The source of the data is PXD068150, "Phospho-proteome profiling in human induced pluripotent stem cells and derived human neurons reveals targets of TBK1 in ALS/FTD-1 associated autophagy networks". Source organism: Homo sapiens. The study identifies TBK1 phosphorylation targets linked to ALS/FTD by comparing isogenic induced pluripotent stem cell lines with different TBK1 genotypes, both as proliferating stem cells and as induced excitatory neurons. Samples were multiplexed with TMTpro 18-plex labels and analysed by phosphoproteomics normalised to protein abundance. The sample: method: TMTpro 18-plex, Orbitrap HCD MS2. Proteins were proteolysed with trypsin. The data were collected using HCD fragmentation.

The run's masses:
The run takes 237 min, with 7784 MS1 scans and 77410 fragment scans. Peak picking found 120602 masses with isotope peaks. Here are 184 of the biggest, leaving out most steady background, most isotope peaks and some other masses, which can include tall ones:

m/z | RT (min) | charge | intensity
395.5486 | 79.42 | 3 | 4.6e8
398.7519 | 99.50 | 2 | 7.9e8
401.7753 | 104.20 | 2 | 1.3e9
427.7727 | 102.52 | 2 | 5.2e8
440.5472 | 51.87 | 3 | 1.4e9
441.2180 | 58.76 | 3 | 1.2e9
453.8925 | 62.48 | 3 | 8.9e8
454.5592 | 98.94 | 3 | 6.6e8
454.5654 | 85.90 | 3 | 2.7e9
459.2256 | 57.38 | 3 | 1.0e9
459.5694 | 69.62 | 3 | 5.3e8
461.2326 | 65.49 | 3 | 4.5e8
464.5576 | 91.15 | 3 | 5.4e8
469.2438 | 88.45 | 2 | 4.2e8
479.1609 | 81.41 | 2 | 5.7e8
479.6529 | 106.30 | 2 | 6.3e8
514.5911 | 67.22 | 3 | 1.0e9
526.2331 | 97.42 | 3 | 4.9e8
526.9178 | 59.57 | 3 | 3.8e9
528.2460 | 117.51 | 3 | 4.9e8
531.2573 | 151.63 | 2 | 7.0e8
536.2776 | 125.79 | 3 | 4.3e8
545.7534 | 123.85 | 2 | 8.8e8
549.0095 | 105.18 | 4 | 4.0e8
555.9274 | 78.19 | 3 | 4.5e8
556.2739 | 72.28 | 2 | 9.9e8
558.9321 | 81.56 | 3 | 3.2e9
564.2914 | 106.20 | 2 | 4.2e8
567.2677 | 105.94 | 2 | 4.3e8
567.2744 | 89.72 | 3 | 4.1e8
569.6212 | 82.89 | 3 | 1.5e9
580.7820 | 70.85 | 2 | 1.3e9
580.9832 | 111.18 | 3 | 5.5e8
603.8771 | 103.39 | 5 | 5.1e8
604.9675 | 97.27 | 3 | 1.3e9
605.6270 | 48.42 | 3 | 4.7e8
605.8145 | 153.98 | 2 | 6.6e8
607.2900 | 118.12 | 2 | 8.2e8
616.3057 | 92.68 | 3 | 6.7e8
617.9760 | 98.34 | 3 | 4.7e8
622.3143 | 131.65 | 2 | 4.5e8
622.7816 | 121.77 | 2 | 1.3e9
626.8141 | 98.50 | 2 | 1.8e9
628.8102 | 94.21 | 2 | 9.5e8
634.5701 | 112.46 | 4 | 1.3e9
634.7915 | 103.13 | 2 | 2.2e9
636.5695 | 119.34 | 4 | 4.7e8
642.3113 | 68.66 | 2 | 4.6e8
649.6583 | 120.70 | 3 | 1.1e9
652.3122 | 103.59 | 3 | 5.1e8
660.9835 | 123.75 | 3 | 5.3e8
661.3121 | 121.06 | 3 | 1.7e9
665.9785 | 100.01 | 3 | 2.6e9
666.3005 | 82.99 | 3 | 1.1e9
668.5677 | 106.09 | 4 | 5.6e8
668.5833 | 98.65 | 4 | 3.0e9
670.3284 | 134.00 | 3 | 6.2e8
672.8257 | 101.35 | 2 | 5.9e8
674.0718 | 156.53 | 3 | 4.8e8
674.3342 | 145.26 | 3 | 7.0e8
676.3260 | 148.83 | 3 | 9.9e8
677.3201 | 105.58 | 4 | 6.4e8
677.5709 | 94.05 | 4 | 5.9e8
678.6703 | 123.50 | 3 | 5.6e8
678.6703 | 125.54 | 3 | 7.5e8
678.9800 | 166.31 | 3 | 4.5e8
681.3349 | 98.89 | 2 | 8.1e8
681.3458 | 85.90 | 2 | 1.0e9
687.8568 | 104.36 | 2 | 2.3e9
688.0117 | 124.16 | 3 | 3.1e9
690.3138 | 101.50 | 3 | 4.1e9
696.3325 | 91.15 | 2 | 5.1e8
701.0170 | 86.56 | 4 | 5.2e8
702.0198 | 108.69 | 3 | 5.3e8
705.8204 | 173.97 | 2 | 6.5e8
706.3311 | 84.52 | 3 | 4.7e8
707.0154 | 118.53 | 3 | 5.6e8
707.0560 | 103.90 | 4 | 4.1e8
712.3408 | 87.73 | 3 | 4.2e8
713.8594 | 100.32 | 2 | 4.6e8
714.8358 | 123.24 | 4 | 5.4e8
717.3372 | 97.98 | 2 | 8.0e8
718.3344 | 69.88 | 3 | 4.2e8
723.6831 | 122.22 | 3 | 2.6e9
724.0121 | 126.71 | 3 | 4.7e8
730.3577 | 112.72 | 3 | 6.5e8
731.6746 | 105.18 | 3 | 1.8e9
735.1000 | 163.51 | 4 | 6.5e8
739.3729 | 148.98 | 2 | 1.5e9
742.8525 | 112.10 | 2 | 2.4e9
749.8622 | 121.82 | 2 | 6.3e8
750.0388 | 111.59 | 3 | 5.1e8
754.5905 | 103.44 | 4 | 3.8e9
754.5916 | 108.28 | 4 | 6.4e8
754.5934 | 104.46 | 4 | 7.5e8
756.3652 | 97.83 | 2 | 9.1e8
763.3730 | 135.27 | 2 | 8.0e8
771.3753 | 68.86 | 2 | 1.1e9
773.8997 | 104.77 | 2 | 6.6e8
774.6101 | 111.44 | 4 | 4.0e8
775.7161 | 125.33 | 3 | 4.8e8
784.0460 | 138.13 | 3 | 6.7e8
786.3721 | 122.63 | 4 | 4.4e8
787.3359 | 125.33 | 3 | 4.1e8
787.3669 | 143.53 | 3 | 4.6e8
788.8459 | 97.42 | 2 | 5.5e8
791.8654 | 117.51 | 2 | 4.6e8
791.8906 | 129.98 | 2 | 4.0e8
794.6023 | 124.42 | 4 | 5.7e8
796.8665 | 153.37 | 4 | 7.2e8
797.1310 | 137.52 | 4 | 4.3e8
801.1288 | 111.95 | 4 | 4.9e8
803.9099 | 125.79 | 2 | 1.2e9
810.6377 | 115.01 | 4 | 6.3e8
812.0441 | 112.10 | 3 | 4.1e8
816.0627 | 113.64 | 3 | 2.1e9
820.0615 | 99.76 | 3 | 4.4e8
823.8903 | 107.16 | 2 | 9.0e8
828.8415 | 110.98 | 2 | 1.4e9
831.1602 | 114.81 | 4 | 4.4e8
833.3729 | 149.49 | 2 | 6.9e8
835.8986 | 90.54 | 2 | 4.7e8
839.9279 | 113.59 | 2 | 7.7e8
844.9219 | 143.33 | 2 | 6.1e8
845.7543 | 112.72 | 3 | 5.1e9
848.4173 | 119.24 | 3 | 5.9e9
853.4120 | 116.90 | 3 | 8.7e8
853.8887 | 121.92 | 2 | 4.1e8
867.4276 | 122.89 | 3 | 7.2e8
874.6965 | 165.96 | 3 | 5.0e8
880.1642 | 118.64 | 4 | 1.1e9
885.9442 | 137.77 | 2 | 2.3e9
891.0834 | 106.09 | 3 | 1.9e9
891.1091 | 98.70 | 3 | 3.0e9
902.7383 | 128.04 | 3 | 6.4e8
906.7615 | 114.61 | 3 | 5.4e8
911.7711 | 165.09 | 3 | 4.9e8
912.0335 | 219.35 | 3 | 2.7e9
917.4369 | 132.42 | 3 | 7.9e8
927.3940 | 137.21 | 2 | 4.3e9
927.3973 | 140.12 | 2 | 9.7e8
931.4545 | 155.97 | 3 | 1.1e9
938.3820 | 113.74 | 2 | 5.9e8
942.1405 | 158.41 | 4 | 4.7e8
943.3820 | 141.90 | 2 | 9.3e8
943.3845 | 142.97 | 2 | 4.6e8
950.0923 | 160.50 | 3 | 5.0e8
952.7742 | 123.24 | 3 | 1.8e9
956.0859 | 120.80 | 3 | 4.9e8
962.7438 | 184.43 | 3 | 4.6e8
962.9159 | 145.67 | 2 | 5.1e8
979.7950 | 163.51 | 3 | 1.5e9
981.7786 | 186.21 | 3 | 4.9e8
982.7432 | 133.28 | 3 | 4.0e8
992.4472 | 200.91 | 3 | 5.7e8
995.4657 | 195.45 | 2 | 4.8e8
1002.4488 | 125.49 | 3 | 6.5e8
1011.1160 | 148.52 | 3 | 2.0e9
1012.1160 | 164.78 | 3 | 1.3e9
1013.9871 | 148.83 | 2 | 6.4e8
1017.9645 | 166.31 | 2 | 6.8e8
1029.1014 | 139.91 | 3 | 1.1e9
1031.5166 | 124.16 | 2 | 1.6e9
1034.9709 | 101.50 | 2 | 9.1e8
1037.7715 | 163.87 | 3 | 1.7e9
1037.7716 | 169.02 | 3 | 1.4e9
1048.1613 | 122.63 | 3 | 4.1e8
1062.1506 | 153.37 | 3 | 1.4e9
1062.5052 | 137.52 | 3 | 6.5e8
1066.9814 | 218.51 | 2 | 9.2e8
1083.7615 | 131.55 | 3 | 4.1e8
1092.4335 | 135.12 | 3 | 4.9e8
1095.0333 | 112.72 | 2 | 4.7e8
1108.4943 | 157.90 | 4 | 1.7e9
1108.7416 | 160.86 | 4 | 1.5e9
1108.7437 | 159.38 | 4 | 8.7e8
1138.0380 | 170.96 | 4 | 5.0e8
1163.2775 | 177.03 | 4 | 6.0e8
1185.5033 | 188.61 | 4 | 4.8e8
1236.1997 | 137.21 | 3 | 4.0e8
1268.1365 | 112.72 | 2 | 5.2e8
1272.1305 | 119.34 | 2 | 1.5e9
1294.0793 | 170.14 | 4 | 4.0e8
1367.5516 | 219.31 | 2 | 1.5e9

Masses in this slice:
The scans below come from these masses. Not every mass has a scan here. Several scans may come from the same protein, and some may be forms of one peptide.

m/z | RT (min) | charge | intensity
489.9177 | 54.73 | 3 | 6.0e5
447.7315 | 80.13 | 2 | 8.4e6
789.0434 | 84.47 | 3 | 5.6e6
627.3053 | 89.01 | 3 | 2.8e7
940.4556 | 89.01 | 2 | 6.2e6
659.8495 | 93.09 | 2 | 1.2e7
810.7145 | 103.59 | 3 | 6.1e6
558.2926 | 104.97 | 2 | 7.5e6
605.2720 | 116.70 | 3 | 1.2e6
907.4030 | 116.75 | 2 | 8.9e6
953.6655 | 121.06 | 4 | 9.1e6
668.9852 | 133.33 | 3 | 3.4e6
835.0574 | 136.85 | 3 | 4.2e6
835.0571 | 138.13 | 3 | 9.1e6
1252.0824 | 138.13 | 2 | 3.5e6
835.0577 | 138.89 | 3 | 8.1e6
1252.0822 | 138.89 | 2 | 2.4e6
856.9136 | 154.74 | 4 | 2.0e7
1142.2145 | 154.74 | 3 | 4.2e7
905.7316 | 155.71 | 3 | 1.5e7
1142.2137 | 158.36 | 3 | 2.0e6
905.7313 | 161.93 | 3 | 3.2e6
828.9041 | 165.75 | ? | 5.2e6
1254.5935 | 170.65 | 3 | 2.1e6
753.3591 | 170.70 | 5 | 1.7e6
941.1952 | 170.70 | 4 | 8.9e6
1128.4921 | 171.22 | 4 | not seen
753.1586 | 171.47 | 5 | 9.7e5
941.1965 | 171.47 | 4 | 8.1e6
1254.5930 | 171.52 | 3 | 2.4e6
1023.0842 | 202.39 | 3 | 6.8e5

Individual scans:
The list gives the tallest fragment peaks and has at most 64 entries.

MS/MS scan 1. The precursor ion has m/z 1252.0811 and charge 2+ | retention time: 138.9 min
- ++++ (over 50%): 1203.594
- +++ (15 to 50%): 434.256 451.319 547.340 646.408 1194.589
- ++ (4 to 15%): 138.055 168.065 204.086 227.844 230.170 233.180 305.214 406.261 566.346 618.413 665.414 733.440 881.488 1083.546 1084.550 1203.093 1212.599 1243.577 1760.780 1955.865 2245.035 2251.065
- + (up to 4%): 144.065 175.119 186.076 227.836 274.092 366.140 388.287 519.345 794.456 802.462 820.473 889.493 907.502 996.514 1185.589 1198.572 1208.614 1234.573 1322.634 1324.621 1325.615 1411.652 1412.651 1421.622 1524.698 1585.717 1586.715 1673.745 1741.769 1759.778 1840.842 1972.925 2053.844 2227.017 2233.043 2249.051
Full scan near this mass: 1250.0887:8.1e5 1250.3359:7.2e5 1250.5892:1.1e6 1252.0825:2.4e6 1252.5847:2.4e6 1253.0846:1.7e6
Marked peaks:
- 451.32: y1
- 566.35: y2
- 665.41: y3
- 794.46: y4
- 881.49: y5
- 996.51: y6
- 1083.55: y7
- 1198.57: y8
- 434.26: b1
- 547.34: b2
- 646.41: b3
- 733.44: b4
- 820.47: b5
- 907.50: b6
- 1324.62: y10-H3PO4
- 1411.65: y11-H3PO4
- 1585.72: y13-H3PO4
- 1759.78: y15-H3PO4
- 802.46: b5-H2O
- 889.49: b6-H2O
- 1322.63: b11-H3PO4
- 1524.70: b13-H3PO4
- 406.26: a1
- 519.35: a2
- 618.41: a3
- 1203.09: p-H3PO4(2+)
- 1243.58: p-NH3(2+)
- 305.21: intact tag
- 1084.55: y7+i
- 1325.62: y10-H3PO4+i
- 1412.65: y11-H3PO4+i
- 1586.72: y13-H3PO4+i
- 1760.78: y15-H3PO4+i
Interpretation: [TMTpro]-ELVSSSSSGS[Phospho]DSDSEVDK[TMTpro]
Confidence in the match: tentative
Also possible: [TMTpro]-ELVSSSSS[Phospho]GSDSDSEVDK[TMTpro] (doubtful); [TMTpro]-ELVSSSS[Phospho]SGSDSDSEVDK[TMTpro] (doubtful)
From: Activated RNA polymerase II transcriptional coactivator p15 (SUB1, P53999)

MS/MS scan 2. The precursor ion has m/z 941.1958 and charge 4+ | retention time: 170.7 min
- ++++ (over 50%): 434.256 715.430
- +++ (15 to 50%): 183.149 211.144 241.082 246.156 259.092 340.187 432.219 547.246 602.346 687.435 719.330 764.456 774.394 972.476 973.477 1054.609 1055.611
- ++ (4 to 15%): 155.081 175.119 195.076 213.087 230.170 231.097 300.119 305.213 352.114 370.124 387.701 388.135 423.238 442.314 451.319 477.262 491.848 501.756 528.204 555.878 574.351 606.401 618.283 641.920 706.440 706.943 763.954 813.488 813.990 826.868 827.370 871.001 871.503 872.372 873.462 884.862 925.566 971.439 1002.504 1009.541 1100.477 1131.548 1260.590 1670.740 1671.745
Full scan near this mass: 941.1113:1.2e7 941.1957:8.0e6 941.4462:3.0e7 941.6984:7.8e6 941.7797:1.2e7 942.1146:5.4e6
Marked peaks:
- 451.32: y1
- 442.31: y2(2+)
- 491.85: y3(2+)
- 555.88: y5(2+)
- 606.40: y6(2+)
- 641.92: y7(2+)
- 706.44: y8(2+)
- 763.95: y9(2+)
- 813.49: y10(2+)
- 871.00: y11(2+)
- 477.26: b2
- 872.37: b5
- 971.44: b6
- 1100.48: b7
- 774.39: b5-H3PO4
- 873.46: b6-H3PO4
- 1002.50: b7-H3PO4
- 1131.55: b8-H3PO4
- 1260.59: b9-H3PO4
- 305.21: intact tag
- 706.94: y8(2+)+i
- 764.46: y9(2+)+i
- 813.99: y10(2+)+i
- 871.50: y11(2+)+i
Interpretation: [TMTpro]-GDLS[Phospho]DVEEEEEEEM[Oxidation]DVDEATGAVK[TMTpro]K[TMTpro]
Confidence in the match: confident
Also possible: none
From: Paired amphipathic helix protein Sin3a (SIN3A, Q96ST3)

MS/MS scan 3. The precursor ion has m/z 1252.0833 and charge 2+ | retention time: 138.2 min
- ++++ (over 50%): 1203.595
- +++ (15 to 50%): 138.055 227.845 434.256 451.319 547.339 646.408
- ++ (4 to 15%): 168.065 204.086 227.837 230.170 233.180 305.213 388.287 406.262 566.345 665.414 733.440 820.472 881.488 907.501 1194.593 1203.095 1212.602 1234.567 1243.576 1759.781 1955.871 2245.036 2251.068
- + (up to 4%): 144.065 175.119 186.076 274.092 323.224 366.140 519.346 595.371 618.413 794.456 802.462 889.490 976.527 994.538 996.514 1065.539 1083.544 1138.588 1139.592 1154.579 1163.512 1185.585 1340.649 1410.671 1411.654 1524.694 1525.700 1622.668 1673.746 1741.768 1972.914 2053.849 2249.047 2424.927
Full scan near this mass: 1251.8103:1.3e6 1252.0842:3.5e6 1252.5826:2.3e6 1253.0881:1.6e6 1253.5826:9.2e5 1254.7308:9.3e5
Marked peaks:
- 451.32: y1
- 566.35: y2
- 665.41: y3
- 794.46: y4
- 881.49: y5
- 996.51: y6
- 1163.51: y7
- 434.26: b1
- 547.34: b2
- 646.41: b3
- 733.44: b4
- 820.47: b5
- 907.50: b6
- 994.54: b7
- 1138.59: b9
- 1340.65: b11
- 1622.67: b13
- 1065.54: y7-H3PO4
- 1411.65: y11-H3PO4
- 1759.78: y15-H3PO4
- 802.46: b5-H2O
- 889.49: b6-H2O
- 976.53: b7-H2O
- 1524.69: b13-H3PO4
- 406.26: a1
- 519.35: a2
- 618.41: a3
- 1203.10: p-H3PO4(2+)
- 1243.58: p-NH3(2+)
- 305.21: intact tag
- 1139.59: b9+i
- 1525.70: b13-H3PO4+i
Interpretation: [TMTpro]-ELVSSSSSGSDS[Phospho]DSEVDK[TMTpro]
Confidence in the match: fairly confident
Also possible: [TMTpro]-ELVSSSSSGS[Phospho]DSDSEVDK[TMTpro] (doubtful)
From: Activated RNA polymerase II transcriptional coactivator p15 (SUB1, P53999)

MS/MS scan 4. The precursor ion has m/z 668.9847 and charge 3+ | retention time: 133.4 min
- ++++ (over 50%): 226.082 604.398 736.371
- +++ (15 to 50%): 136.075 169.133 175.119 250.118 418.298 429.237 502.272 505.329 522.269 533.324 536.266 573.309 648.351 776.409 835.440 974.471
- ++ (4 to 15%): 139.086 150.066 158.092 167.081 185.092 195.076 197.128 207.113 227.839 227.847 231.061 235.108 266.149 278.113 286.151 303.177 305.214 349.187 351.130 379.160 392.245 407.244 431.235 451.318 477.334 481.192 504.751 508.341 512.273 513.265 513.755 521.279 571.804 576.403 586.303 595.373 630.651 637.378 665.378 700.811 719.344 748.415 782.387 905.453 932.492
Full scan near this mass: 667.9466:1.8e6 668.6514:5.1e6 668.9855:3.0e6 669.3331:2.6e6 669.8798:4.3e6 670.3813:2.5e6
Marked peaks:
- 175.12: y1
- 303.18: y2
- 431.24: y3
- 502.27: y4
- 573.31: y5
- 736.37: y6
- 835.44: y7
- 932.49: y8
- 418.30: b1
- 533.32: b2
- 648.35: b3
- 776.41: b4
- 905.45: b5
- 158.09: y1-NH3
- 286.15: y2-NH3
- 719.34: y6-NH3
- 974.47: b6-H3PO4
- 505.33: a2
- 748.42: a4
- 169.13: int PV-CO
- 197.13: int PV
- 207.11: int YA-CO
- 231.06: int DD
- 235.11: int YA
- 136.08: Y immonium
- 305.21: intact tag
Interpretation: [TMTpro]-LDDQES[Phospho]PVYAAQQR selected as M+1
Confidence in the match: confident
Also possible: none
From: Paired amphipathic helix protein Sin3a (SIN3A, Q96ST3)

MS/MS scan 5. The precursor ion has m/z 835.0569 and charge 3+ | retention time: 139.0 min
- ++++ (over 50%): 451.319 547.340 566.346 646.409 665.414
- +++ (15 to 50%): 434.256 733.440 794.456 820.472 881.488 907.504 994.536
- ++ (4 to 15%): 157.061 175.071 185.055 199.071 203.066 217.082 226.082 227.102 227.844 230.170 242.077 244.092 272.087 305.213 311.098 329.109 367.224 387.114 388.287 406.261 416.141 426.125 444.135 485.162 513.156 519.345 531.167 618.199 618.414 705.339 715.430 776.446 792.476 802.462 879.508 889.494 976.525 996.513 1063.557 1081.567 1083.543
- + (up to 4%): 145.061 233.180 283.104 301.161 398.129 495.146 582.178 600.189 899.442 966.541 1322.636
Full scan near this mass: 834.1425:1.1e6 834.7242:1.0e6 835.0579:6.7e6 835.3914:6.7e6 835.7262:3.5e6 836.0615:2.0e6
The same neutral mass as scan 3, in a different charge state. A modification may sit on another residue here, which would move the fragments between the two sites. Recurring here: that scan's b6, b7, y1, y2, y3, y4, y5 and y6.
Marked peaks:
- 451.32: y1
- 566.35: y2
- 665.41: y3
- 794.46: y4
- 881.49: y5
- 996.51: y6
- 1083.54: y7
- 434.26: b1
- 547.34: b2
- 646.41: b3
- 733.44: b4
- 820.47: b5
- 907.50: b6
- 994.54: b7
- 1081.57: b8
- 776.45: y4-H2O
- 715.43: b4-H2O
- 802.46: b5-H2O
- 889.49: b6-H2O
- 976.53: b7-H2O
- 1063.56: b8-H2O
- 1322.64: b11-H3PO4
- 406.26: a1
- 519.35: a2
- 618.41: a3
- 792.48: a5
- 879.51: a6
- 966.54: a7
- 145.06: int SG
- 157.06: int SS-H2O
- 175.07: int SS
- 185.06: int DS-H2O
- 199.07: int SE-H2O
- 203.07: int DS
- 217.08: int SE
- 305.21: intact tag
Interpretation: [TMTpro]-ELVSSSSSGS[Phospho]DSDSEVDK[TMTpro]
Confidence in the match: fairly confident
Also possible: none
From: Activated RNA polymerase II transcriptional coactivator p15 (SUB1, P53999)

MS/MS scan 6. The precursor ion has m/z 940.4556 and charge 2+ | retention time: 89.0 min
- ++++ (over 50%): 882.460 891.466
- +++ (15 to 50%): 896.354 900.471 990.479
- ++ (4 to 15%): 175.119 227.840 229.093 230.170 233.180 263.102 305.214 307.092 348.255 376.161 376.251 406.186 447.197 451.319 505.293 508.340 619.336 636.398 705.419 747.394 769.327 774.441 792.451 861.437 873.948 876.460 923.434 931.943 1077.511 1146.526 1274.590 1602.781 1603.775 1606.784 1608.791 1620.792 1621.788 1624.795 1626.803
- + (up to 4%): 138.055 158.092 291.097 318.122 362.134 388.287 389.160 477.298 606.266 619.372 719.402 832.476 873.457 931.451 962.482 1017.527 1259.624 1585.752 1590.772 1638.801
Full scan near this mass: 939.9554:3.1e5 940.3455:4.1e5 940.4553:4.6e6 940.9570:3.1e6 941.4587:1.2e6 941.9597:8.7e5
Marked peaks:
- 451.32: y1
- 508.34: y2
- 636.40: y3
- 376.25: b1
- 505.29: b2
- 619.34: b3
- 747.39: b4
- 861.44: b5
- 990.48: b6
- 1077.51: b7
- 619.37: y3-NH3
- 705.42: y4-H3PO4
- 792.45: y5-H3PO4
- 1146.53: b8-H3PO4
- 1274.59: b9-H3PO4
- 348.26: a1
- 477.30: a2
- 719.40: a4
- 962.48: a6
- 891.47: p-H3PO4(2+)
- 931.45: p-H2O(2+)
- 931.94: p-NH3(2+)
- 305.21: intact tag
Interpretation: [TMTpro]-AENQNESS[Phospho]QGK[TMTpro]
Confidence in the match: confident
Also possible: none
From: Serine/threonine-protein kinase tousled-like 1 (TLK1, Q9UKI8)

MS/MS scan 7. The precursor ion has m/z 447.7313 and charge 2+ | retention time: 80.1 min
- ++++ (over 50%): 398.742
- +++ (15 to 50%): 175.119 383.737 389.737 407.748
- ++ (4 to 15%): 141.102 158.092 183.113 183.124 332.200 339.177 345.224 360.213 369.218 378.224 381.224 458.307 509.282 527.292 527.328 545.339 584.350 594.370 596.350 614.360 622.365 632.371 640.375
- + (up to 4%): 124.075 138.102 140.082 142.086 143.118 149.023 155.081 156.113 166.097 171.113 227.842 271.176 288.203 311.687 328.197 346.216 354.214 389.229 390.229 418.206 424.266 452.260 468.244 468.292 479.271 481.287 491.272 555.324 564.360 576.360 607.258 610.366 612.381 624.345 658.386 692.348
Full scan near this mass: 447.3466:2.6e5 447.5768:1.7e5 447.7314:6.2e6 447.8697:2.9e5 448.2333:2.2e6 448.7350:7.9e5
Marked peaks:
- 175.12: y1
- 288.20: y2
- 345.22: y3
- 458.31: y4
- 607.26: b5
- 158.09: y1-NH3
- 271.18: y2-NH3
- 328.20: y3-NH3
- 339.18: b3-H3PO4
- 452.26: b4-H3PO4
- 509.28: b5-H3PO4
- 622.37: b6-H3PO4
- 311.69: b6-H3PO4(2+)
- 398.74: p-H3PO4(2+)
- 143.12: int IG-CO
- 171.11: int IG
Interpretation: [Acetyl]-AS[Phospho]RIGLR
Confidence in the match: doubtful
Also possible: [Acetyl]-AS[Phospho]RLGLR (doubtful)
From: Transcription factor EB (TFEB, P19484) (or a close relative), if the peptide is right

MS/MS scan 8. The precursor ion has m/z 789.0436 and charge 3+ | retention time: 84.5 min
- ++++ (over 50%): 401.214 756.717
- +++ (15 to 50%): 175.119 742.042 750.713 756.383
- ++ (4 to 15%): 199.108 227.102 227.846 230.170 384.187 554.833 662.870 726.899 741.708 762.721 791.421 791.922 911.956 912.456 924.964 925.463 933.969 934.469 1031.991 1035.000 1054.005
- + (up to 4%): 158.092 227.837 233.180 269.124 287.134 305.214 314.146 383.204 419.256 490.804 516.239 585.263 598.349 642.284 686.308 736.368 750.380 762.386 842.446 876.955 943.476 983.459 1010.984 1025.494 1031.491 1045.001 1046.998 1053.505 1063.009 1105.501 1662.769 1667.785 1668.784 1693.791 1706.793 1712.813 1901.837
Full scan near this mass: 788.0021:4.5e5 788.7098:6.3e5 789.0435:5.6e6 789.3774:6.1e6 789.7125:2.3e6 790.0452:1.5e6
Marked peaks:
- 175.12: y1
- 401.21: y3
- 516.24: y4
- 419.26: b1
- 490.80: b3(2+)
- 554.83: b4(2+)
- 598.35: b5(2+)
- 662.87: b6(2+)
- 726.90: b7(2+)
- 791.42: b8(2+)
- 1031.49: b12(2+)
- 158.09: y1-NH3
- 287.13: y2-NH3
- 383.20: y3-H2O
- 384.19: y3-NH3
- 585.26: y5-H3PO4
- 686.31: y6-H3PO4
- 933.97: b11-H3PO4(2+)
- 756.38: p-H3PO4(3+)
- 199.11: int PE-CO
- 227.10: int PE
- 305.21: intact tag
- 791.92: b8(2+)+i
- 934.47: b11-H3PO4(2+)+i
- 1031.99: b12(2+)+i
Interpretation: [TMTpro]-NK[TMTpro]EQSEQETS[Phospho]DPER
Confidence in the match: leaning
Also possible: [TMTpro]-NK[TMTpro]EQSEQET[Phospho]SDPER (doubtful)
From: Disks large homolog 2 (DLG2, Q15700)

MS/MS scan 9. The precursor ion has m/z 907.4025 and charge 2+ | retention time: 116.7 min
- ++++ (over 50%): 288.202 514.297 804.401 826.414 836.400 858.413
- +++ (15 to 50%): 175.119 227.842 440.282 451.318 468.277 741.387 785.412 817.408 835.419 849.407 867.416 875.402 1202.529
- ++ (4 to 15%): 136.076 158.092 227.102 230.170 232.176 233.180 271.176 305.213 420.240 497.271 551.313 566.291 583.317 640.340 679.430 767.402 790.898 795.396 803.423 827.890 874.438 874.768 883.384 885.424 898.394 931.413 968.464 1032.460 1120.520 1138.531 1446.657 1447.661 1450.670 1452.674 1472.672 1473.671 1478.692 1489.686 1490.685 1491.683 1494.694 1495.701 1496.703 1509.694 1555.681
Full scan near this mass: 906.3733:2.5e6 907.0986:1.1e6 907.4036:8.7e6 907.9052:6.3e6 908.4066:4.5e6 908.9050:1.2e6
Marked peaks:
- 175.12: y1
- 288.20: y2
- 514.30: y4
- 883.38: y7
- 468.28: b1
- 931.41: b5
- 1032.46: b6
- 158.09: y1-NH3
- 271.18: y2-NH3
- 497.27: y4-NH3
- 583.32: y5-H3PO4
- 785.41: y7-H3PO4
- 551.31: b2-CH4SO
- 867.42: b5-CH4SO
- 968.46: b6-CH4SO
- 1202.53: b8-H3PO4
- 440.28: a1
- 858.41: p-H3PO4(2+)
- 875.40: p-CH4SO(2+)
- 898.39: p-H2O(2+)
- 136.08: Y immonium
- 305.21: intact tag
Interpretation: [TMTpro]-YM[Oxidation]NSDTTS[Phospho]PELR
Confidence in the match: confident
Also possible: none
From: Paired amphipathic helix protein Sin3a (SIN3A, Q96ST3)

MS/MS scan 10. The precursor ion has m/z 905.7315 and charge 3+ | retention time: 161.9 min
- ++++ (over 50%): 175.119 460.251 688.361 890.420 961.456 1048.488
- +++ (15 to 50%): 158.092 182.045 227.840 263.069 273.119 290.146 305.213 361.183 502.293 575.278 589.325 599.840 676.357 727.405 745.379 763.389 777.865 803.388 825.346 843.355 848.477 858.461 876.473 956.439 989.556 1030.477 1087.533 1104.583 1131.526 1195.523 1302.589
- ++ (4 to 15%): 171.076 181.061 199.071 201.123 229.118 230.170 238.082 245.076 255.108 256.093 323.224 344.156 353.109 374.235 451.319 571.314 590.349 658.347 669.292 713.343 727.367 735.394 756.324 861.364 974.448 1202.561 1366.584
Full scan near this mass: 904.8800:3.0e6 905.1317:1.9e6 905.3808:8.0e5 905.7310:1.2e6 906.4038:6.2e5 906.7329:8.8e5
Marked peaks:
- 175.12: y1
- 290.15: y2
- 361.18: y3
- 460.25: y4
- 575.28: y5
- 688.36: y6
- 803.39: y7
- 890.42: y8
- 961.46: y9
- 1048.49: y10
- 1195.52: y11
- 1366.58: y13
- 861.36: b5
- 974.45: b6
- 1087.53: b7
- 1202.56: b8
- 158.09: y1-NH3
- 273.12: y2-NH3
- 344.16: y3-NH3
- 1030.48: y10-H2O
- 1131.53: y11-CH4SO
- 1302.59: y13-CH4SO
- 502.29: b2-H3PO4
- 589.33: b3-H3PO4
- 669.29: b3-H2O
- 676.36: b4-H3PO4
- 756.32: b4-H2O
- 763.39: b5-H3PO4
- 843.36: b5-H2O
- 876.47: b6-H3PO4
- 956.44: b6-H2O
- 989.56: b7-H3PO4
- 1104.58: b8-H3PO4
- 201.12: int SL
- 229.12: int LD
- 263.07: int DM[Oxidation]
- 305.21: intact tag
Interpretation: [TMTpro]-S[Phospho]QSSSLLDM[Oxidation]GNM[Oxidation]SASDLDVADR
Confidence in the match: confident
Also possible: none
From: Exocyst complex component 1 (EXOC1, Q9NV70)

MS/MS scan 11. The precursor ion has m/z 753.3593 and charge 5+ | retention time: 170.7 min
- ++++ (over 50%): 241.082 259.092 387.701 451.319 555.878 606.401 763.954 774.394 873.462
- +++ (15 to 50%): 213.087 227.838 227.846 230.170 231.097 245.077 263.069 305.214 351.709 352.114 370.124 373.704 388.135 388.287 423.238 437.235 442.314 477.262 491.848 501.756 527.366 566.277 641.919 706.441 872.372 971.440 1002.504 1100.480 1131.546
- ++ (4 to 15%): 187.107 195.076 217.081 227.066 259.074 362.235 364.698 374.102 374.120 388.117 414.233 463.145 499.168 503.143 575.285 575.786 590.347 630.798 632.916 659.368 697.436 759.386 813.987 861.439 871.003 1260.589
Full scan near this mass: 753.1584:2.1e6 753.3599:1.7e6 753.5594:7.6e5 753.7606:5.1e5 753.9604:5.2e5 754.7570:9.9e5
Marked peaks:
- 451.32: y1
- 442.31: y2(2+)
- 491.85: y3(2+)
- 527.37: y4(2+)
- 555.88: y5(2+)
- 606.40: y6(2+)
- 641.92: y7(2+)
- 706.44: y8(2+)
- 763.95: y9(2+)
- 871.00: y11(2+)
- 362.24: b1
- 477.26: b2
- 590.35: b3
- 872.37: b5
- 971.44: b6
- 1100.48: b7
- 632.92: y7-H2O(2+)
- 697.44: y8-H2O(2+)
- 659.37: b4-H3PO4
- 774.39: b5-H3PO4
- 873.46: b6-H3PO4
- 1002.50: b7-H3PO4
- 1131.55: b8-H3PO4
- 1260.59: b9-H3PO4
- 217.08: int DE-CO
- 227.07: int DE-H2O
- 231.10: int EE-CO
- 241.08: int EE-H2O
- 245.08: int DE
- 259.09: int EE
- 263.07: int M[Oxidation]D
- 370.12: int EEE-H2O
- 388.14: int EEE
- 305.21: intact tag
Interpretation: [TMTpro]-GDLS[Phospho]DVEEEEEEEM[Oxidation]DVDEATGAVK[TMTpro]K[TMTpro] selected as M+1
Confidence in the match: confident
Also possible: none
From: Paired amphipathic helix protein Sin3a (SIN3A, Q96ST3)

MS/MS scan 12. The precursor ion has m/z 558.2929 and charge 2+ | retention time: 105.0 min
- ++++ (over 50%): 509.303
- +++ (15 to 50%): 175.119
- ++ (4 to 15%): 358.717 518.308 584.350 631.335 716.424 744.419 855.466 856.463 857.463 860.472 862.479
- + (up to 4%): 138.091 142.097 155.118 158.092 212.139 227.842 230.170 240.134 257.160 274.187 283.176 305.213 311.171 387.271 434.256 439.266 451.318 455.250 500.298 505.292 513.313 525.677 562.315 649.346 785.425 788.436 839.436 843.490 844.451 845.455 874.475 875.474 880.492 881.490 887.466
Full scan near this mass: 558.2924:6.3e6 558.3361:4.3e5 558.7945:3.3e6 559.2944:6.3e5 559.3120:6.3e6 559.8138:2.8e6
Marked peaks:
- 175.12: y1
- 274.19: y2
- 387.27: y3
- 434.26: b1
- 505.29: b2
- 562.32: b3
- 158.09: y1-NH3
- 257.16: y2-NH3
- 513.31: y5-H3PO4
- 584.35: y6-H3PO4
- 631.34: b4-H3PO4
- 744.42: b5-H3PO4
- 843.49: b6-H3PO4
- 509.30: p-H3PO4(2+)
- 305.21: intact tag
Interpretation: [TMTpro]-EAGS[Phospho]IVR
Confidence in the match: confident
Also possible: none
From: Disks large homolog 2 (DLG2, Q15700) (or a close relative)

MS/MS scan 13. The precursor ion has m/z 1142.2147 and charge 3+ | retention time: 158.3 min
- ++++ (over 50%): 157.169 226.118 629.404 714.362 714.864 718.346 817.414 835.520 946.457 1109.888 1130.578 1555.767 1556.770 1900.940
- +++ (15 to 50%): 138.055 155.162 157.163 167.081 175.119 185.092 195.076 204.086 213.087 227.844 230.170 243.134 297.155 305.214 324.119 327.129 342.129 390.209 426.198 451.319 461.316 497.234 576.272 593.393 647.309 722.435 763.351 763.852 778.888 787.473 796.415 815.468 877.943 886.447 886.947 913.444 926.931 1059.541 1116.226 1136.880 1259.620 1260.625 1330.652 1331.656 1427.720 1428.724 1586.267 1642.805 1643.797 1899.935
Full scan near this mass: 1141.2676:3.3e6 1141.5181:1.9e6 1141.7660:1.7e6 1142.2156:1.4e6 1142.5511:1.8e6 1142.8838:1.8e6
Marked peaks:
- 175.12: y1
- 390.21: y4
- 576.27: y6
- 647.31: y7
- 718.35: y8
- 817.41: y9
- 946.46: y10
- 1059.54: y11
- 1130.58: y12
- 1259.62: y13
- 1330.65: y14
- 1555.77: y16
- 1642.81: y17
- 1899.94: y20
- 461.32: b1
- 913.44: b5
- 763.35: b11(2+)
- 629.40: b3-H3PO4
- 815.47: b5-H3PO4
- 497.23: b6-NH3(2+)
- 1427.72: b11-H3PO4
- 714.36: b11-H3PO4(2+)
- 886.45: b15-H3PO4(2+)
- 167.08: int SP-H2O
- 185.09: int SP
- 226.12: int PQ
- 243.13: int IE
- 297.16: int PQA
- 426.20: int PQAE
- 305.21: intact tag
- 714.86: b11-H3PO4(2+)+i
- 763.85: b11(2+)+i
- 886.95: b15-H3PO4(2+)+i
- 1260.63: y13+i
- 1331.66: y14+i
- 1428.72: b11-H3PO4+i
- 1556.77: y16+i
- 1643.80: y17+i
- 1900.94: y20+i
Interpretation: [TMTpro]-RVS[Phospho]GEPQQSGDGSLSPQAEAIEVAAGESAGR
Confidence in the match: confident
Also possible: none
From: Chloride intracellular channel protein 6 (CLIC6, Q96NY7)

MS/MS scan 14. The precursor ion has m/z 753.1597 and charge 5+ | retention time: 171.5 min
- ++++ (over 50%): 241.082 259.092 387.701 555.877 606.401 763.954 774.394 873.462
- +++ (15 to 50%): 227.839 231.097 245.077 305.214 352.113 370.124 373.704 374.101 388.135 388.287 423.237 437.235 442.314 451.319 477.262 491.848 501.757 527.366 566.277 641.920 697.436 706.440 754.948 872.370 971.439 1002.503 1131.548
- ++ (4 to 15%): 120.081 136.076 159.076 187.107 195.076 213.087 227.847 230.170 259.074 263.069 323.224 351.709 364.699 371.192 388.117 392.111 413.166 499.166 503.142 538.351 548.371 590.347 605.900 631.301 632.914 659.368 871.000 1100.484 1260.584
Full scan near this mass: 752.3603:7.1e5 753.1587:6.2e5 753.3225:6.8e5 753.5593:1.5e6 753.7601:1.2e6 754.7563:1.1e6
The same neutral mass as scan 2, at another charge. Shared peaks include scan 2's y2(2+), y3(2+), y5(2+), y6(2+), y7(2+), y8(2+), y9(2+) and y11(2+).
Marked peaks:
- 451.32: y1
- 442.31: y2(2+)
- 491.85: y3(2+)
- 527.37: y4(2+)
- 555.88: y5(2+)
- 606.40: y6(2+)
- 641.92: y7(2+)
- 706.44: y8(2+)
- 763.95: y9(2+)
- 871.00: y11(2+)
- 477.26: b2
- 590.35: b3
- 872.37: b5
- 971.44: b6
- 1100.48: b7
- 632.91: y7-H2O(2+)
- 697.44: y8-H2O(2+)
- 754.95: y9-H2O(2+)
- 659.37: b4-H3PO4
- 774.39: b5-H3PO4
- 873.46: b6-H3PO4
- 1002.50: b7-H3PO4
- 1131.55: b8-H3PO4
- 1260.58: b9-H3PO4
- 159.08: int TG
- 231.10: int EE-CO
- 241.08: int EE-H2O
- 245.08: int DE
- 259.09: int EE
- 263.07: int M[Oxidation]D
- 370.12: int EEE-H2O
- 374.10: int EM[Oxidation]D-H2O
- 388.14: int EEE
- 392.11: int EM[Oxidation]D
- 305.21: intact tag
Interpretation: [TMTpro]-GDLS[Phospho]DVEEEEEEEM[Oxidation]DVDEATGAVK[TMTpro]K[TMTpro]
Confidence in the match: confident
Also possible: none
From: Paired amphipathic helix protein Sin3a (SIN3A, Q96ST3)

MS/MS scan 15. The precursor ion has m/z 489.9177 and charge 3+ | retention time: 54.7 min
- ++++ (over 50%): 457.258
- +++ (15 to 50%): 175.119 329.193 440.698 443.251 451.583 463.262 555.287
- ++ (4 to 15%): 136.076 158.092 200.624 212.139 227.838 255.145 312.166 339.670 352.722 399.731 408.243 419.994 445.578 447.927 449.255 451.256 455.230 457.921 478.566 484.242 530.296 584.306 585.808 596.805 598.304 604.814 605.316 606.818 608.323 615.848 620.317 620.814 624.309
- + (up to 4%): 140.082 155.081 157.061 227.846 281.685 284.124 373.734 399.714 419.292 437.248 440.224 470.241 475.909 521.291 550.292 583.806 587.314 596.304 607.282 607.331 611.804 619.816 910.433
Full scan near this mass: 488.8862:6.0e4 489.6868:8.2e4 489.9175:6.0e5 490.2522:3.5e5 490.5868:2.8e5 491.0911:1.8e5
Marked peaks:
- 175.12: y1
- 329.19: y3
- 555.29: y5
- 373.73: b3(2+)
- 158.09: y1-NH3
- 255.15: y2-NH3
- 312.17: y3-NH3
- 440.22: y4-H2O
- 624.31: y6-H3PO4
- 455.23: y8-H3PO4(2+)
- 408.24: b4-H3PO4(2+)
- 521.29: b6-H3PO4(2+)
- 457.26: p-H3PO4(3+)
- 484.24: p-NH3(3+)
- 155.08: int GP
- 284.12: int PEG
Interpretation: [TMTpro]-RERS[Phospho]PEGPR
Confidence in the match: confident
Also possible: none
From: Chloride intracellular channel protein 6 (CLIC6, Q96NY7)

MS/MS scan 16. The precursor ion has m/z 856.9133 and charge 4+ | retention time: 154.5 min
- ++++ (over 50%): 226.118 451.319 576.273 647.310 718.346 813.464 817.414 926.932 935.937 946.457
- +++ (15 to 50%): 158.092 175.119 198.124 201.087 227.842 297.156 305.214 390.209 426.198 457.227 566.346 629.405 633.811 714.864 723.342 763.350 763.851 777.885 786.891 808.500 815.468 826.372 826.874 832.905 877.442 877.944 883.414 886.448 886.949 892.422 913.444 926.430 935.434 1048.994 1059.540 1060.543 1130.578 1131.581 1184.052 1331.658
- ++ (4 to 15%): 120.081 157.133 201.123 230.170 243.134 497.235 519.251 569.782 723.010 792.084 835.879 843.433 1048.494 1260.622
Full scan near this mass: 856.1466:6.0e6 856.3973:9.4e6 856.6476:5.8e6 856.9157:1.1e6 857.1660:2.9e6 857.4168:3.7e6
Same neutral mass as scan 13, at another charge, but 4 min earlier. Recurring here: scan 13's y4, y6, y7, y8, y9, y10, y11 and y12.
Marked peaks:
- 175.12: y1
- 390.21: y4
- 519.25: y5
- 576.27: y6
- 647.31: y7
- 718.35: y8
- 817.41: y9
- 946.46: y10
- 1059.54: y11
- 1130.58: y12
- 913.44: b5
- 457.23: b5(2+)
- 569.78: b7(2+)
- 633.81: b8(2+)
- 763.35: b11(2+)
- 935.43: b15(2+)
- 158.09: y1-NH3
- 629.41: b3-H3PO4
- 815.47: b5-H3PO4
- 497.24: b6-NH3(2+)
- 826.37: b13-H2O(2+)
- 883.41: b14-NH3(2+)
- 886.45: b15-H3PO4(2+)
- 926.43: b15-H2O(2+)
- 198.12: int PQ-CO
- 201.09: int AE
- 201.12: int SL
- 226.12: int PQ
- 243.13: int IE
- 297.16: int PQA
- 426.20: int PQAE
- 305.21: intact tag
- 763.85: b11(2+)+i
- 826.87: b13-H2O(2+)+i
- 1060.54: y11+i
Interpretation: [TMTpro]-RVS[Phospho]GEPQQSGDGSLSPQAEAIEVAAGESAGR
Confidence in the match: confident
Also possible: none
From: Chloride intracellular channel protein 6 (CLIC6, Q96NY7)

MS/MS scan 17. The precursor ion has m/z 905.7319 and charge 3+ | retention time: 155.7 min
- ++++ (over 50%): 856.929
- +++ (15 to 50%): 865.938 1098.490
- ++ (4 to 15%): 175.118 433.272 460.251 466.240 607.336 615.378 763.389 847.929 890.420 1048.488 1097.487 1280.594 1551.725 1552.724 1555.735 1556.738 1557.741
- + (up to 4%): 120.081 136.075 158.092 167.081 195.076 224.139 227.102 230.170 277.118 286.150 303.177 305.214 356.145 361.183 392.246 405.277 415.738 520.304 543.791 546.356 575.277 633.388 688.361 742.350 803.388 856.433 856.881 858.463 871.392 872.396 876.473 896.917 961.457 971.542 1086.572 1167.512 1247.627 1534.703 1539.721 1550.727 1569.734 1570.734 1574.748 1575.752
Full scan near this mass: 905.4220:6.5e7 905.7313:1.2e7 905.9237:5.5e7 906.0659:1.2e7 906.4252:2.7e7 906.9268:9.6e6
Same precursor as scan 10, but 6 min earlier. A modification may sit on another residue here, which would move the fragments between the two sites. Recurring here: that scan's y3, y4, y5, y6, y7, y8, y9 and y10.
Marked peaks:
- 175.12: y1
- 361.18: y3
- 460.25: y4
- 575.28: y5
- 688.36: y6
- 803.39: y7
- 890.42: y8
- 961.46: y9
- 1048.49: y10
- 392.25: b1
- 520.30: b2
- 607.34: b3
- 158.09: y1-NH3
- 763.39: b5-H3PO4
- 876.47: b6-H3PO4
- 305.21: intact tag
Interpretation: [TMTpro]-SQSSS[Phospho]LLDM[Oxidation]GNM[Oxidation]SASDLDVADR
Confidence in the match: tentative
Also possible: [TMTpro]-SQSS[Phospho]SLLDM[Oxidation]GNM[Oxidation]SASDLDVADR (tentative)
From: Exocyst complex component 1 (EXOC1, Q9NV70)

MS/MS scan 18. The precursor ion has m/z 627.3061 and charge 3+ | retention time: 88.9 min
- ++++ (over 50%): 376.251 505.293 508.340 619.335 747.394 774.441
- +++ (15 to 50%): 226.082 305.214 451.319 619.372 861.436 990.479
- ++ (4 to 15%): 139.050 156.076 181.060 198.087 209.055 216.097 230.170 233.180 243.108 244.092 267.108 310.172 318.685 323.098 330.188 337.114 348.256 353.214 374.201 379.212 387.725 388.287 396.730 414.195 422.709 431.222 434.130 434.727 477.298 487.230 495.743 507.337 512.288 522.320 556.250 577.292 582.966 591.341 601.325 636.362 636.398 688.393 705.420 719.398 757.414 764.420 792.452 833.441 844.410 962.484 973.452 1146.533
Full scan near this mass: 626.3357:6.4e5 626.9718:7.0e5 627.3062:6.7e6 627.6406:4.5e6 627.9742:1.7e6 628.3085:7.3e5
The same neutral mass as scan 6, in a different charge state and at about the same time. Recurring here: scan 6's b2, b3, b4, b5, b6, y1, y2 and y3.
Marked peaks:
- 451.32: y1
- 508.34: y2
- 636.40: y3
- 376.25: b1
- 505.29: b2
- 619.34: b3
- 747.39: b4
- 861.44: b5
- 990.48: b6
- 619.37: y3-NH3
- 705.42: y4-H3PO4
- 353.21: y4-H3PO4(2+)
- 792.45: y5-H3PO4
- 396.73: y5-H3PO4(2+)
- 601.33: b3-H2O
- 844.41: b5-NH3
- 973.45: b6-NH3
- 1146.53: b8-H3PO4
- 348.26: a1
- 477.30: a2
- 591.34: a3
- 719.40: a4
- 833.44: a5
- 962.48: a6
- 216.10: int EN-CO
- 226.08: int EN-H2O
- 243.11: int NQ
- 244.09: int EN
- 305.21: intact tag
Interpretation: [TMTpro]-AENQNESS[Phospho]QGK[TMTpro]
Confidence in the match: fairly confident
Also possible: none
From: Serine/threonine-protein kinase tousled-like 1 (TLK1, Q9UKI8)

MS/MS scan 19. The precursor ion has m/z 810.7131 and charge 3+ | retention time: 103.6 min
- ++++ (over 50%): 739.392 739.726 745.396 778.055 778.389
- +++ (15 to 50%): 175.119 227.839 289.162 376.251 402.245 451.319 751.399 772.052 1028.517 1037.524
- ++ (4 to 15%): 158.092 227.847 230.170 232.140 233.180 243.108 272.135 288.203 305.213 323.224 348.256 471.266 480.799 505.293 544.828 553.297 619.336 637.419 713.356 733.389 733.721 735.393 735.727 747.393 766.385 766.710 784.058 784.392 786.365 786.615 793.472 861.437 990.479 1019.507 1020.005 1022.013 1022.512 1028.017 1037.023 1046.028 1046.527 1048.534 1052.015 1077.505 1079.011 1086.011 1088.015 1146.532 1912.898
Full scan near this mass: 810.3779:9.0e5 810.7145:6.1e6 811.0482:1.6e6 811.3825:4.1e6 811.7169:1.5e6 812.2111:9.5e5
Compared with scan 6, the neutral mass is about 550.22 Da heavier. Recurring here: that scan's b1, b2, b3, b4, b5, b6 and b7.
Marked peaks:
- 175.12: y1
- 232.14: y2
- 289.16: y3
- 402.25: y4
- 376.25: b1
- 505.29: b2
- 619.34: b3
- 747.39: b4
- 861.44: b5
- 990.48: b6
- 1077.51: b7
- 158.09: y1-NH3
- 272.14: y3-NH3
- 471.27: y5-H3PO4
- 480.80: y7-H3PO4(2+)
- 544.83: y8-H3PO4(2+)
- 1146.53: b8-H3PO4
- 348.26: a1
- 778.06: p-H3PO4(3+)
- 305.21: intact tag
- 778.39: p-H3PO4(3+)+i
Interpretation: [TMTpro]-AENQNESS[Phospho]QGK[TMTpro]S[Phospho]IGGR
Confidence in the match: fairly confident
Also possible: [TMTpro]-AENQNES[Phospho]SQGK[TMTpro]S[Phospho]IGGR (doubtful)
From: Serine/threonine-protein kinase tousled-like 1 (TLK1, Q9UKI8)

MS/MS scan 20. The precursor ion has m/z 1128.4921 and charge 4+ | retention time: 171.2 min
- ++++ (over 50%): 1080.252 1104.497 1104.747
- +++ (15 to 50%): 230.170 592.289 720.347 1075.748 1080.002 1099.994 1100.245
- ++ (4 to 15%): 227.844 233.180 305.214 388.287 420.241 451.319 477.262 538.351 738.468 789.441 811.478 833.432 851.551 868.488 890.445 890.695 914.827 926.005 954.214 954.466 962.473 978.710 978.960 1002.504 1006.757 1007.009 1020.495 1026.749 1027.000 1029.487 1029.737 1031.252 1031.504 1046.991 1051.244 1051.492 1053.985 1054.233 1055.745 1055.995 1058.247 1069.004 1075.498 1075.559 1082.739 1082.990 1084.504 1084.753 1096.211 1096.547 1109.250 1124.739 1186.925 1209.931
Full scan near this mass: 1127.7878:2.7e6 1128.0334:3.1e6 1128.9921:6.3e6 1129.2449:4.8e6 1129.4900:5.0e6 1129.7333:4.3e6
Marked peaks: nothing assigned
Interpretation: not identified

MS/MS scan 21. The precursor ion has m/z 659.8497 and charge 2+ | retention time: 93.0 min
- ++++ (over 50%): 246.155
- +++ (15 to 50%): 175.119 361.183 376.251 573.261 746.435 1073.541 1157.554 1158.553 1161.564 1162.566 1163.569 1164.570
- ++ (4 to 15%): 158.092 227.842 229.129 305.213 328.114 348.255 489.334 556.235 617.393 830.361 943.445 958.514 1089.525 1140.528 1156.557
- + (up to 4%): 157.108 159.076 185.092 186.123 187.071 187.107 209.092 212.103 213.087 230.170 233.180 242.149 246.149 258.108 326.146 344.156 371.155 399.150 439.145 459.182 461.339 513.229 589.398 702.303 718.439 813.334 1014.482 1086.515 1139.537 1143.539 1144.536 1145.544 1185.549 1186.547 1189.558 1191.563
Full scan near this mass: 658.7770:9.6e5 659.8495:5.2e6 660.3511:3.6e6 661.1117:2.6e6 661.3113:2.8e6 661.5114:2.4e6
Marked peaks:
- 175.12: y1
- 246.16: y2
- 361.18: y3
- 573.26: y5
- 702.30: y6
- 830.36: y7
- 943.45: y8
- 376.25: b1
- 489.33: b2
- 617.39: b3
- 746.44: b4
- 958.51: b6
- 1073.54: b7
- 157.11: y1-H2O
- 158.09: y1-NH3
- 229.13: y2-NH3
- 344.16: y3-NH3
- 459.18: y4-NH3
- 556.24: y5-NH3
- 813.33: y7-NH3
- 348.26: a1
- 461.34: a2
- 589.40: a3
- 718.44: a4
- 159.08: int DA-CO
- 185.09: int PD-CO
- 187.07: int DA
- 213.09: int PD
- 242.15: int IQ
- 258.11: int QE
- 328.11: int PDD
- 399.15: int PDDA
- 305.21: intact tag
Interpretation: [TMTpro]-AIQEPDDAR
Confidence in the match: confident
Also possible: none
From: Dual specificity protein kinase TTK (TTK, P33981)

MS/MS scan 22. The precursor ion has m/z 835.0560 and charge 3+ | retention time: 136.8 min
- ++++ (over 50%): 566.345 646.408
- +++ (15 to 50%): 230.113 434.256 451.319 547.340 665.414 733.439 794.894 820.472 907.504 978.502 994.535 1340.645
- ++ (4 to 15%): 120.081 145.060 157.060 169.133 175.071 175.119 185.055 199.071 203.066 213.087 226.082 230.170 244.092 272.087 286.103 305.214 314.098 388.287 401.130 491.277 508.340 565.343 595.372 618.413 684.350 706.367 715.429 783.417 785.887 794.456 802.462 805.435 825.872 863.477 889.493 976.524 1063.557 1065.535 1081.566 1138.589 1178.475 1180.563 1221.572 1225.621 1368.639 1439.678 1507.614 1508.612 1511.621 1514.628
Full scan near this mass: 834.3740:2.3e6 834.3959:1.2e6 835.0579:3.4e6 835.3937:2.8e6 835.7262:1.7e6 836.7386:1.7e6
Same precursor as scan 5, but 2 min earlier. A modification may sit on another residue here, which would move the fragments between the two sites. Shared peaks include scan 5's b5, b6, b7, b8, y1, y2, y3 and y4.
Marked peaks:
- 451.32: y1
- 566.35: y2
- 665.41: y3
- 794.46: y4
- 434.26: b1
- 547.34: b2
- 646.41: b3
- 733.44: b4
- 820.47: b5
- 907.50: b6
- 994.54: b7
- 1081.57: b8
- 1138.59: b9
- 1225.62: b10
- 1340.65: b11
- 863.48: y5-H3PO4
- 978.50: y6-H3PO4
- 1065.54: y7-H3PO4
- 1180.56: y8-H3PO4
- 715.43: b4-H2O
- 802.46: b5-H2O
- 889.49: b6-H2O
- 976.52: b7-H2O
- 1063.56: b8-H2O
- 618.41: a3
- 145.06: int SG
- 157.06: int SS-H2O
- 175.07: int SS
- 185.06: int SD-H2O
- 203.07: int SD
- 305.21: intact tag
Interpretation: [TMTpro]-ELVSSSSSGSDSDS[Phospho]EVDK[TMTpro]
Confidence in the match: fairly confident
Also possible: none
From: Activated RNA polymerase II transcriptional coactivator p15 (SUB1, P53999)

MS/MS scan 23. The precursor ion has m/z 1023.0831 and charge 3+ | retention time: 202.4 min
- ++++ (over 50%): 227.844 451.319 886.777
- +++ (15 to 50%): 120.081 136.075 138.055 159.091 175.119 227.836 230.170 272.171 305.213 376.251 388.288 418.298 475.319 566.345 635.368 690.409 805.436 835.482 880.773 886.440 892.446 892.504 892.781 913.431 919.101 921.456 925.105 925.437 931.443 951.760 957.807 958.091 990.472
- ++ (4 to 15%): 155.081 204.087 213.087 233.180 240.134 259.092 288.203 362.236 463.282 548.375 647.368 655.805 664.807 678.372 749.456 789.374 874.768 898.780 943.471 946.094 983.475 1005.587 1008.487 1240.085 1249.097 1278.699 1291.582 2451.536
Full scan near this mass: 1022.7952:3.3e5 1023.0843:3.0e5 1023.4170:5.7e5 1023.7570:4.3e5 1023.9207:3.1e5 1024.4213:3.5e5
Marked peaks:
- 451.32: y1
- 566.35: y2
- 990.47: y6
- 376.25: b1
- 463.28: b2
- 678.37: b4
- 921.46: b6
- 1008.49: b7
- 635.37: y3-H3PO4
- 835.48: y5-H3PO4
- 892.50: y6-H3PO4
- 1005.59: y7-H3PO4
- 664.81: b10-H3PO4(2+)
- 120.08: F immonium
- 305.21: intact tag
Interpretation: [TMTpro]-ASTNNESS[Phospho]NHS[Phospho]FGS[Phospho]LGSLS[Phospho]DK[TMTpro]
Confidence in the match: fairly confident
Also possible: [TMTpro]-ASTNNES[Phospho]SNHS[Phospho]FGS[Phospho]LGSLS[Phospho]DK[TMTpro] (doubtful)
From: Serine/threonine-protein kinase tousled-like 1 (TLK1, Q9UKI8)

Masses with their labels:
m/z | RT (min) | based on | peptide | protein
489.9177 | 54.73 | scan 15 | [TMTpro]-RERS[Phospho]PEGPR | CLIC6
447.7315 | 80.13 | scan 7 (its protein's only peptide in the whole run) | [Acetyl]-AS[Phospho]RIGLR (only a guess) | TFEB (or a close relative), if the peptide is right (rests on one peptide)
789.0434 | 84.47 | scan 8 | [TMTpro]-NK[TMTpro]EQSEQETS[Phospho]DPER (site uncertain) | DLG2
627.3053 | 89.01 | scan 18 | [TMTpro]-AENQNESS[Phospho]QGK[TMTpro] | TLK1
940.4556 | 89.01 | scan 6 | [TMTpro]-AENQNESS[Phospho]QGK[TMTpro] | TLK1
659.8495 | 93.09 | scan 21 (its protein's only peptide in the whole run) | [TMTpro]-AIQEPDDAR | TTK (rests on one peptide)
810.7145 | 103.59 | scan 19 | [TMTpro]-AENQNESS[Phospho]QGK[TMTpro]S[Phospho]IGGR (site uncertain) | TLK1
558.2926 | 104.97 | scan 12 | [TMTpro]-EAGS[Phospho]IVR | DLG2 (or a close relative)
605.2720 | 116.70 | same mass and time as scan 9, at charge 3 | [TMTpro]-YM[Oxidation]NSDTTS[Phospho]PELR | SIN3A
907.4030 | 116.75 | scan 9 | [TMTpro]-YM[Oxidation]NSDTTS[Phospho]PELR | SIN3A
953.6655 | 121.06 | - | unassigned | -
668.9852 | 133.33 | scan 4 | [TMTpro]-LDDQES[Phospho]PVYAAQQR selected as M+1 | SIN3A
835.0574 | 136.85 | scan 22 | [TMTpro]-ELVSSSSSGSDSDS[Phospho]EVDK[TMTpro] | SUB1
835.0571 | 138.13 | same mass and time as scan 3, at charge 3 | [TMTpro]-ELVSSSSSGSDS[Phospho]DSEVDK[TMTpro] (site uncertain) | SUB1
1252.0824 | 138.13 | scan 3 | [TMTpro]-ELVSSSSSGSDS[Phospho]DSEVDK[TMTpro] (site uncertain) | SUB1
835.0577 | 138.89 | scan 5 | [TMTpro]-ELVSSSSSGS[Phospho]DSDSEVDK[TMTpro] | SUB1
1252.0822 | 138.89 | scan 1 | [TMTpro]-ELVSSSSSGS[Phospho]DSDSEVDK[TMTpro] (site uncertain) | SUB1
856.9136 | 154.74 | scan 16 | [TMTpro]-RVS[Phospho]GEPQQSGDGSLSPQAEAIEVAAGESAGR | CLIC6
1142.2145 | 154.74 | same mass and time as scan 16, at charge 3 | [TMTpro]-RVS[Phospho]GEPQQSGDGSLSPQAEAIEVAAGESAGR | CLIC6
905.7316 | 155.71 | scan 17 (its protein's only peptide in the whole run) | [TMTpro]-SQSSS[Phospho]LLDM[Oxidation]GNM[Oxidation]SASDLDVADR (site uncertain) | EXOC1 (rests on one peptide)
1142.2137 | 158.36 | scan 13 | [TMTpro]-RVS[Phospho]GEPQQSGDGSLSPQAEAIEVAAGESAGR | CLIC6
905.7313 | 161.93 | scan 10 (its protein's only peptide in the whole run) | [TMTpro]-S[Phospho]QSSSLLDM[Oxidation]GNM[Oxidation]SASDLDVADR | EXOC1 (rests on one peptide)
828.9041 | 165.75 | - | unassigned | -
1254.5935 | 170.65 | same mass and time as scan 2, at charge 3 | [TMTpro]-GDLS[Phospho]DVEEEEEEEM[Oxidation]DVDEATGAVK[TMTpro]K[TMTpro] | SIN3A
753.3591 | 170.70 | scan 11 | [TMTpro]-GDLS[Phospho]DVEEEEEEEM[Oxidation]DVDEATGAVK[TMTpro]K[TMTpro] selected as M+1 | SIN3A
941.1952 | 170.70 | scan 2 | [TMTpro]-GDLS[Phospho]DVEEEEEEEM[Oxidation]DVDEATGAVK[TMTpro]K[TMTpro] | SIN3A
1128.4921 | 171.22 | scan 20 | unassigned | -
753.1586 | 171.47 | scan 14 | [TMTpro]-GDLS[Phospho]DVEEEEEEEM[Oxidation]DVDEATGAVK[TMTpro]K[TMTpro] | SIN3A
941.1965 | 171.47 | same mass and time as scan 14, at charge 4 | [TMTpro]-GDLS[Phospho]DVEEEEEEEM[Oxidation]DVDEATGAVK[TMTpro]K[TMTpro] | SIN3A
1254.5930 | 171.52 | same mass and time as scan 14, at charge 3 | [TMTpro]-GDLS[Phospho]DVEEEEEEEM[Oxidation]DVDEATGAVK[TMTpro]K[TMTpro] | SIN3A
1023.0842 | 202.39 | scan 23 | [TMTpro]-ASTNNESS[Phospho]NHS[Phospho]FGS[Phospho]LGSLS[Phospho]DK[TMTpro] (site uncertain) | TLK1

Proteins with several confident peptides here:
- Scans 2, 4, 9, 11 and 14: 3 peptides of Paired amphipathic helix protein Sin3a (SIN3A, Q96ST3). These scans cover residues 5-18, 829-853 and 1105-1116 of its 1273 residues.
- Scans 6, 18, 19 and 23: 3 peptides of Serine/threonine-protein kinase tousled-like 1 (TLK1, Q9UKI8). These scans cover residues 87-107 and 127-142 of its 766 residues.
- Scans 8 and 12: 2 peptides of Disks large homolog 2 (DLG2, Q15700). These scans cover residues 172-178 and 647-660 of its 870 residues. 1 of the peptides could also come from a close relative.
- Scans 13, 15 and 16: 2 peptides of Chloride intracellular channel protein 6 (CLIC6, Q96NY7). These scans cover residues 291-321 and 374-382 of its 704 residues.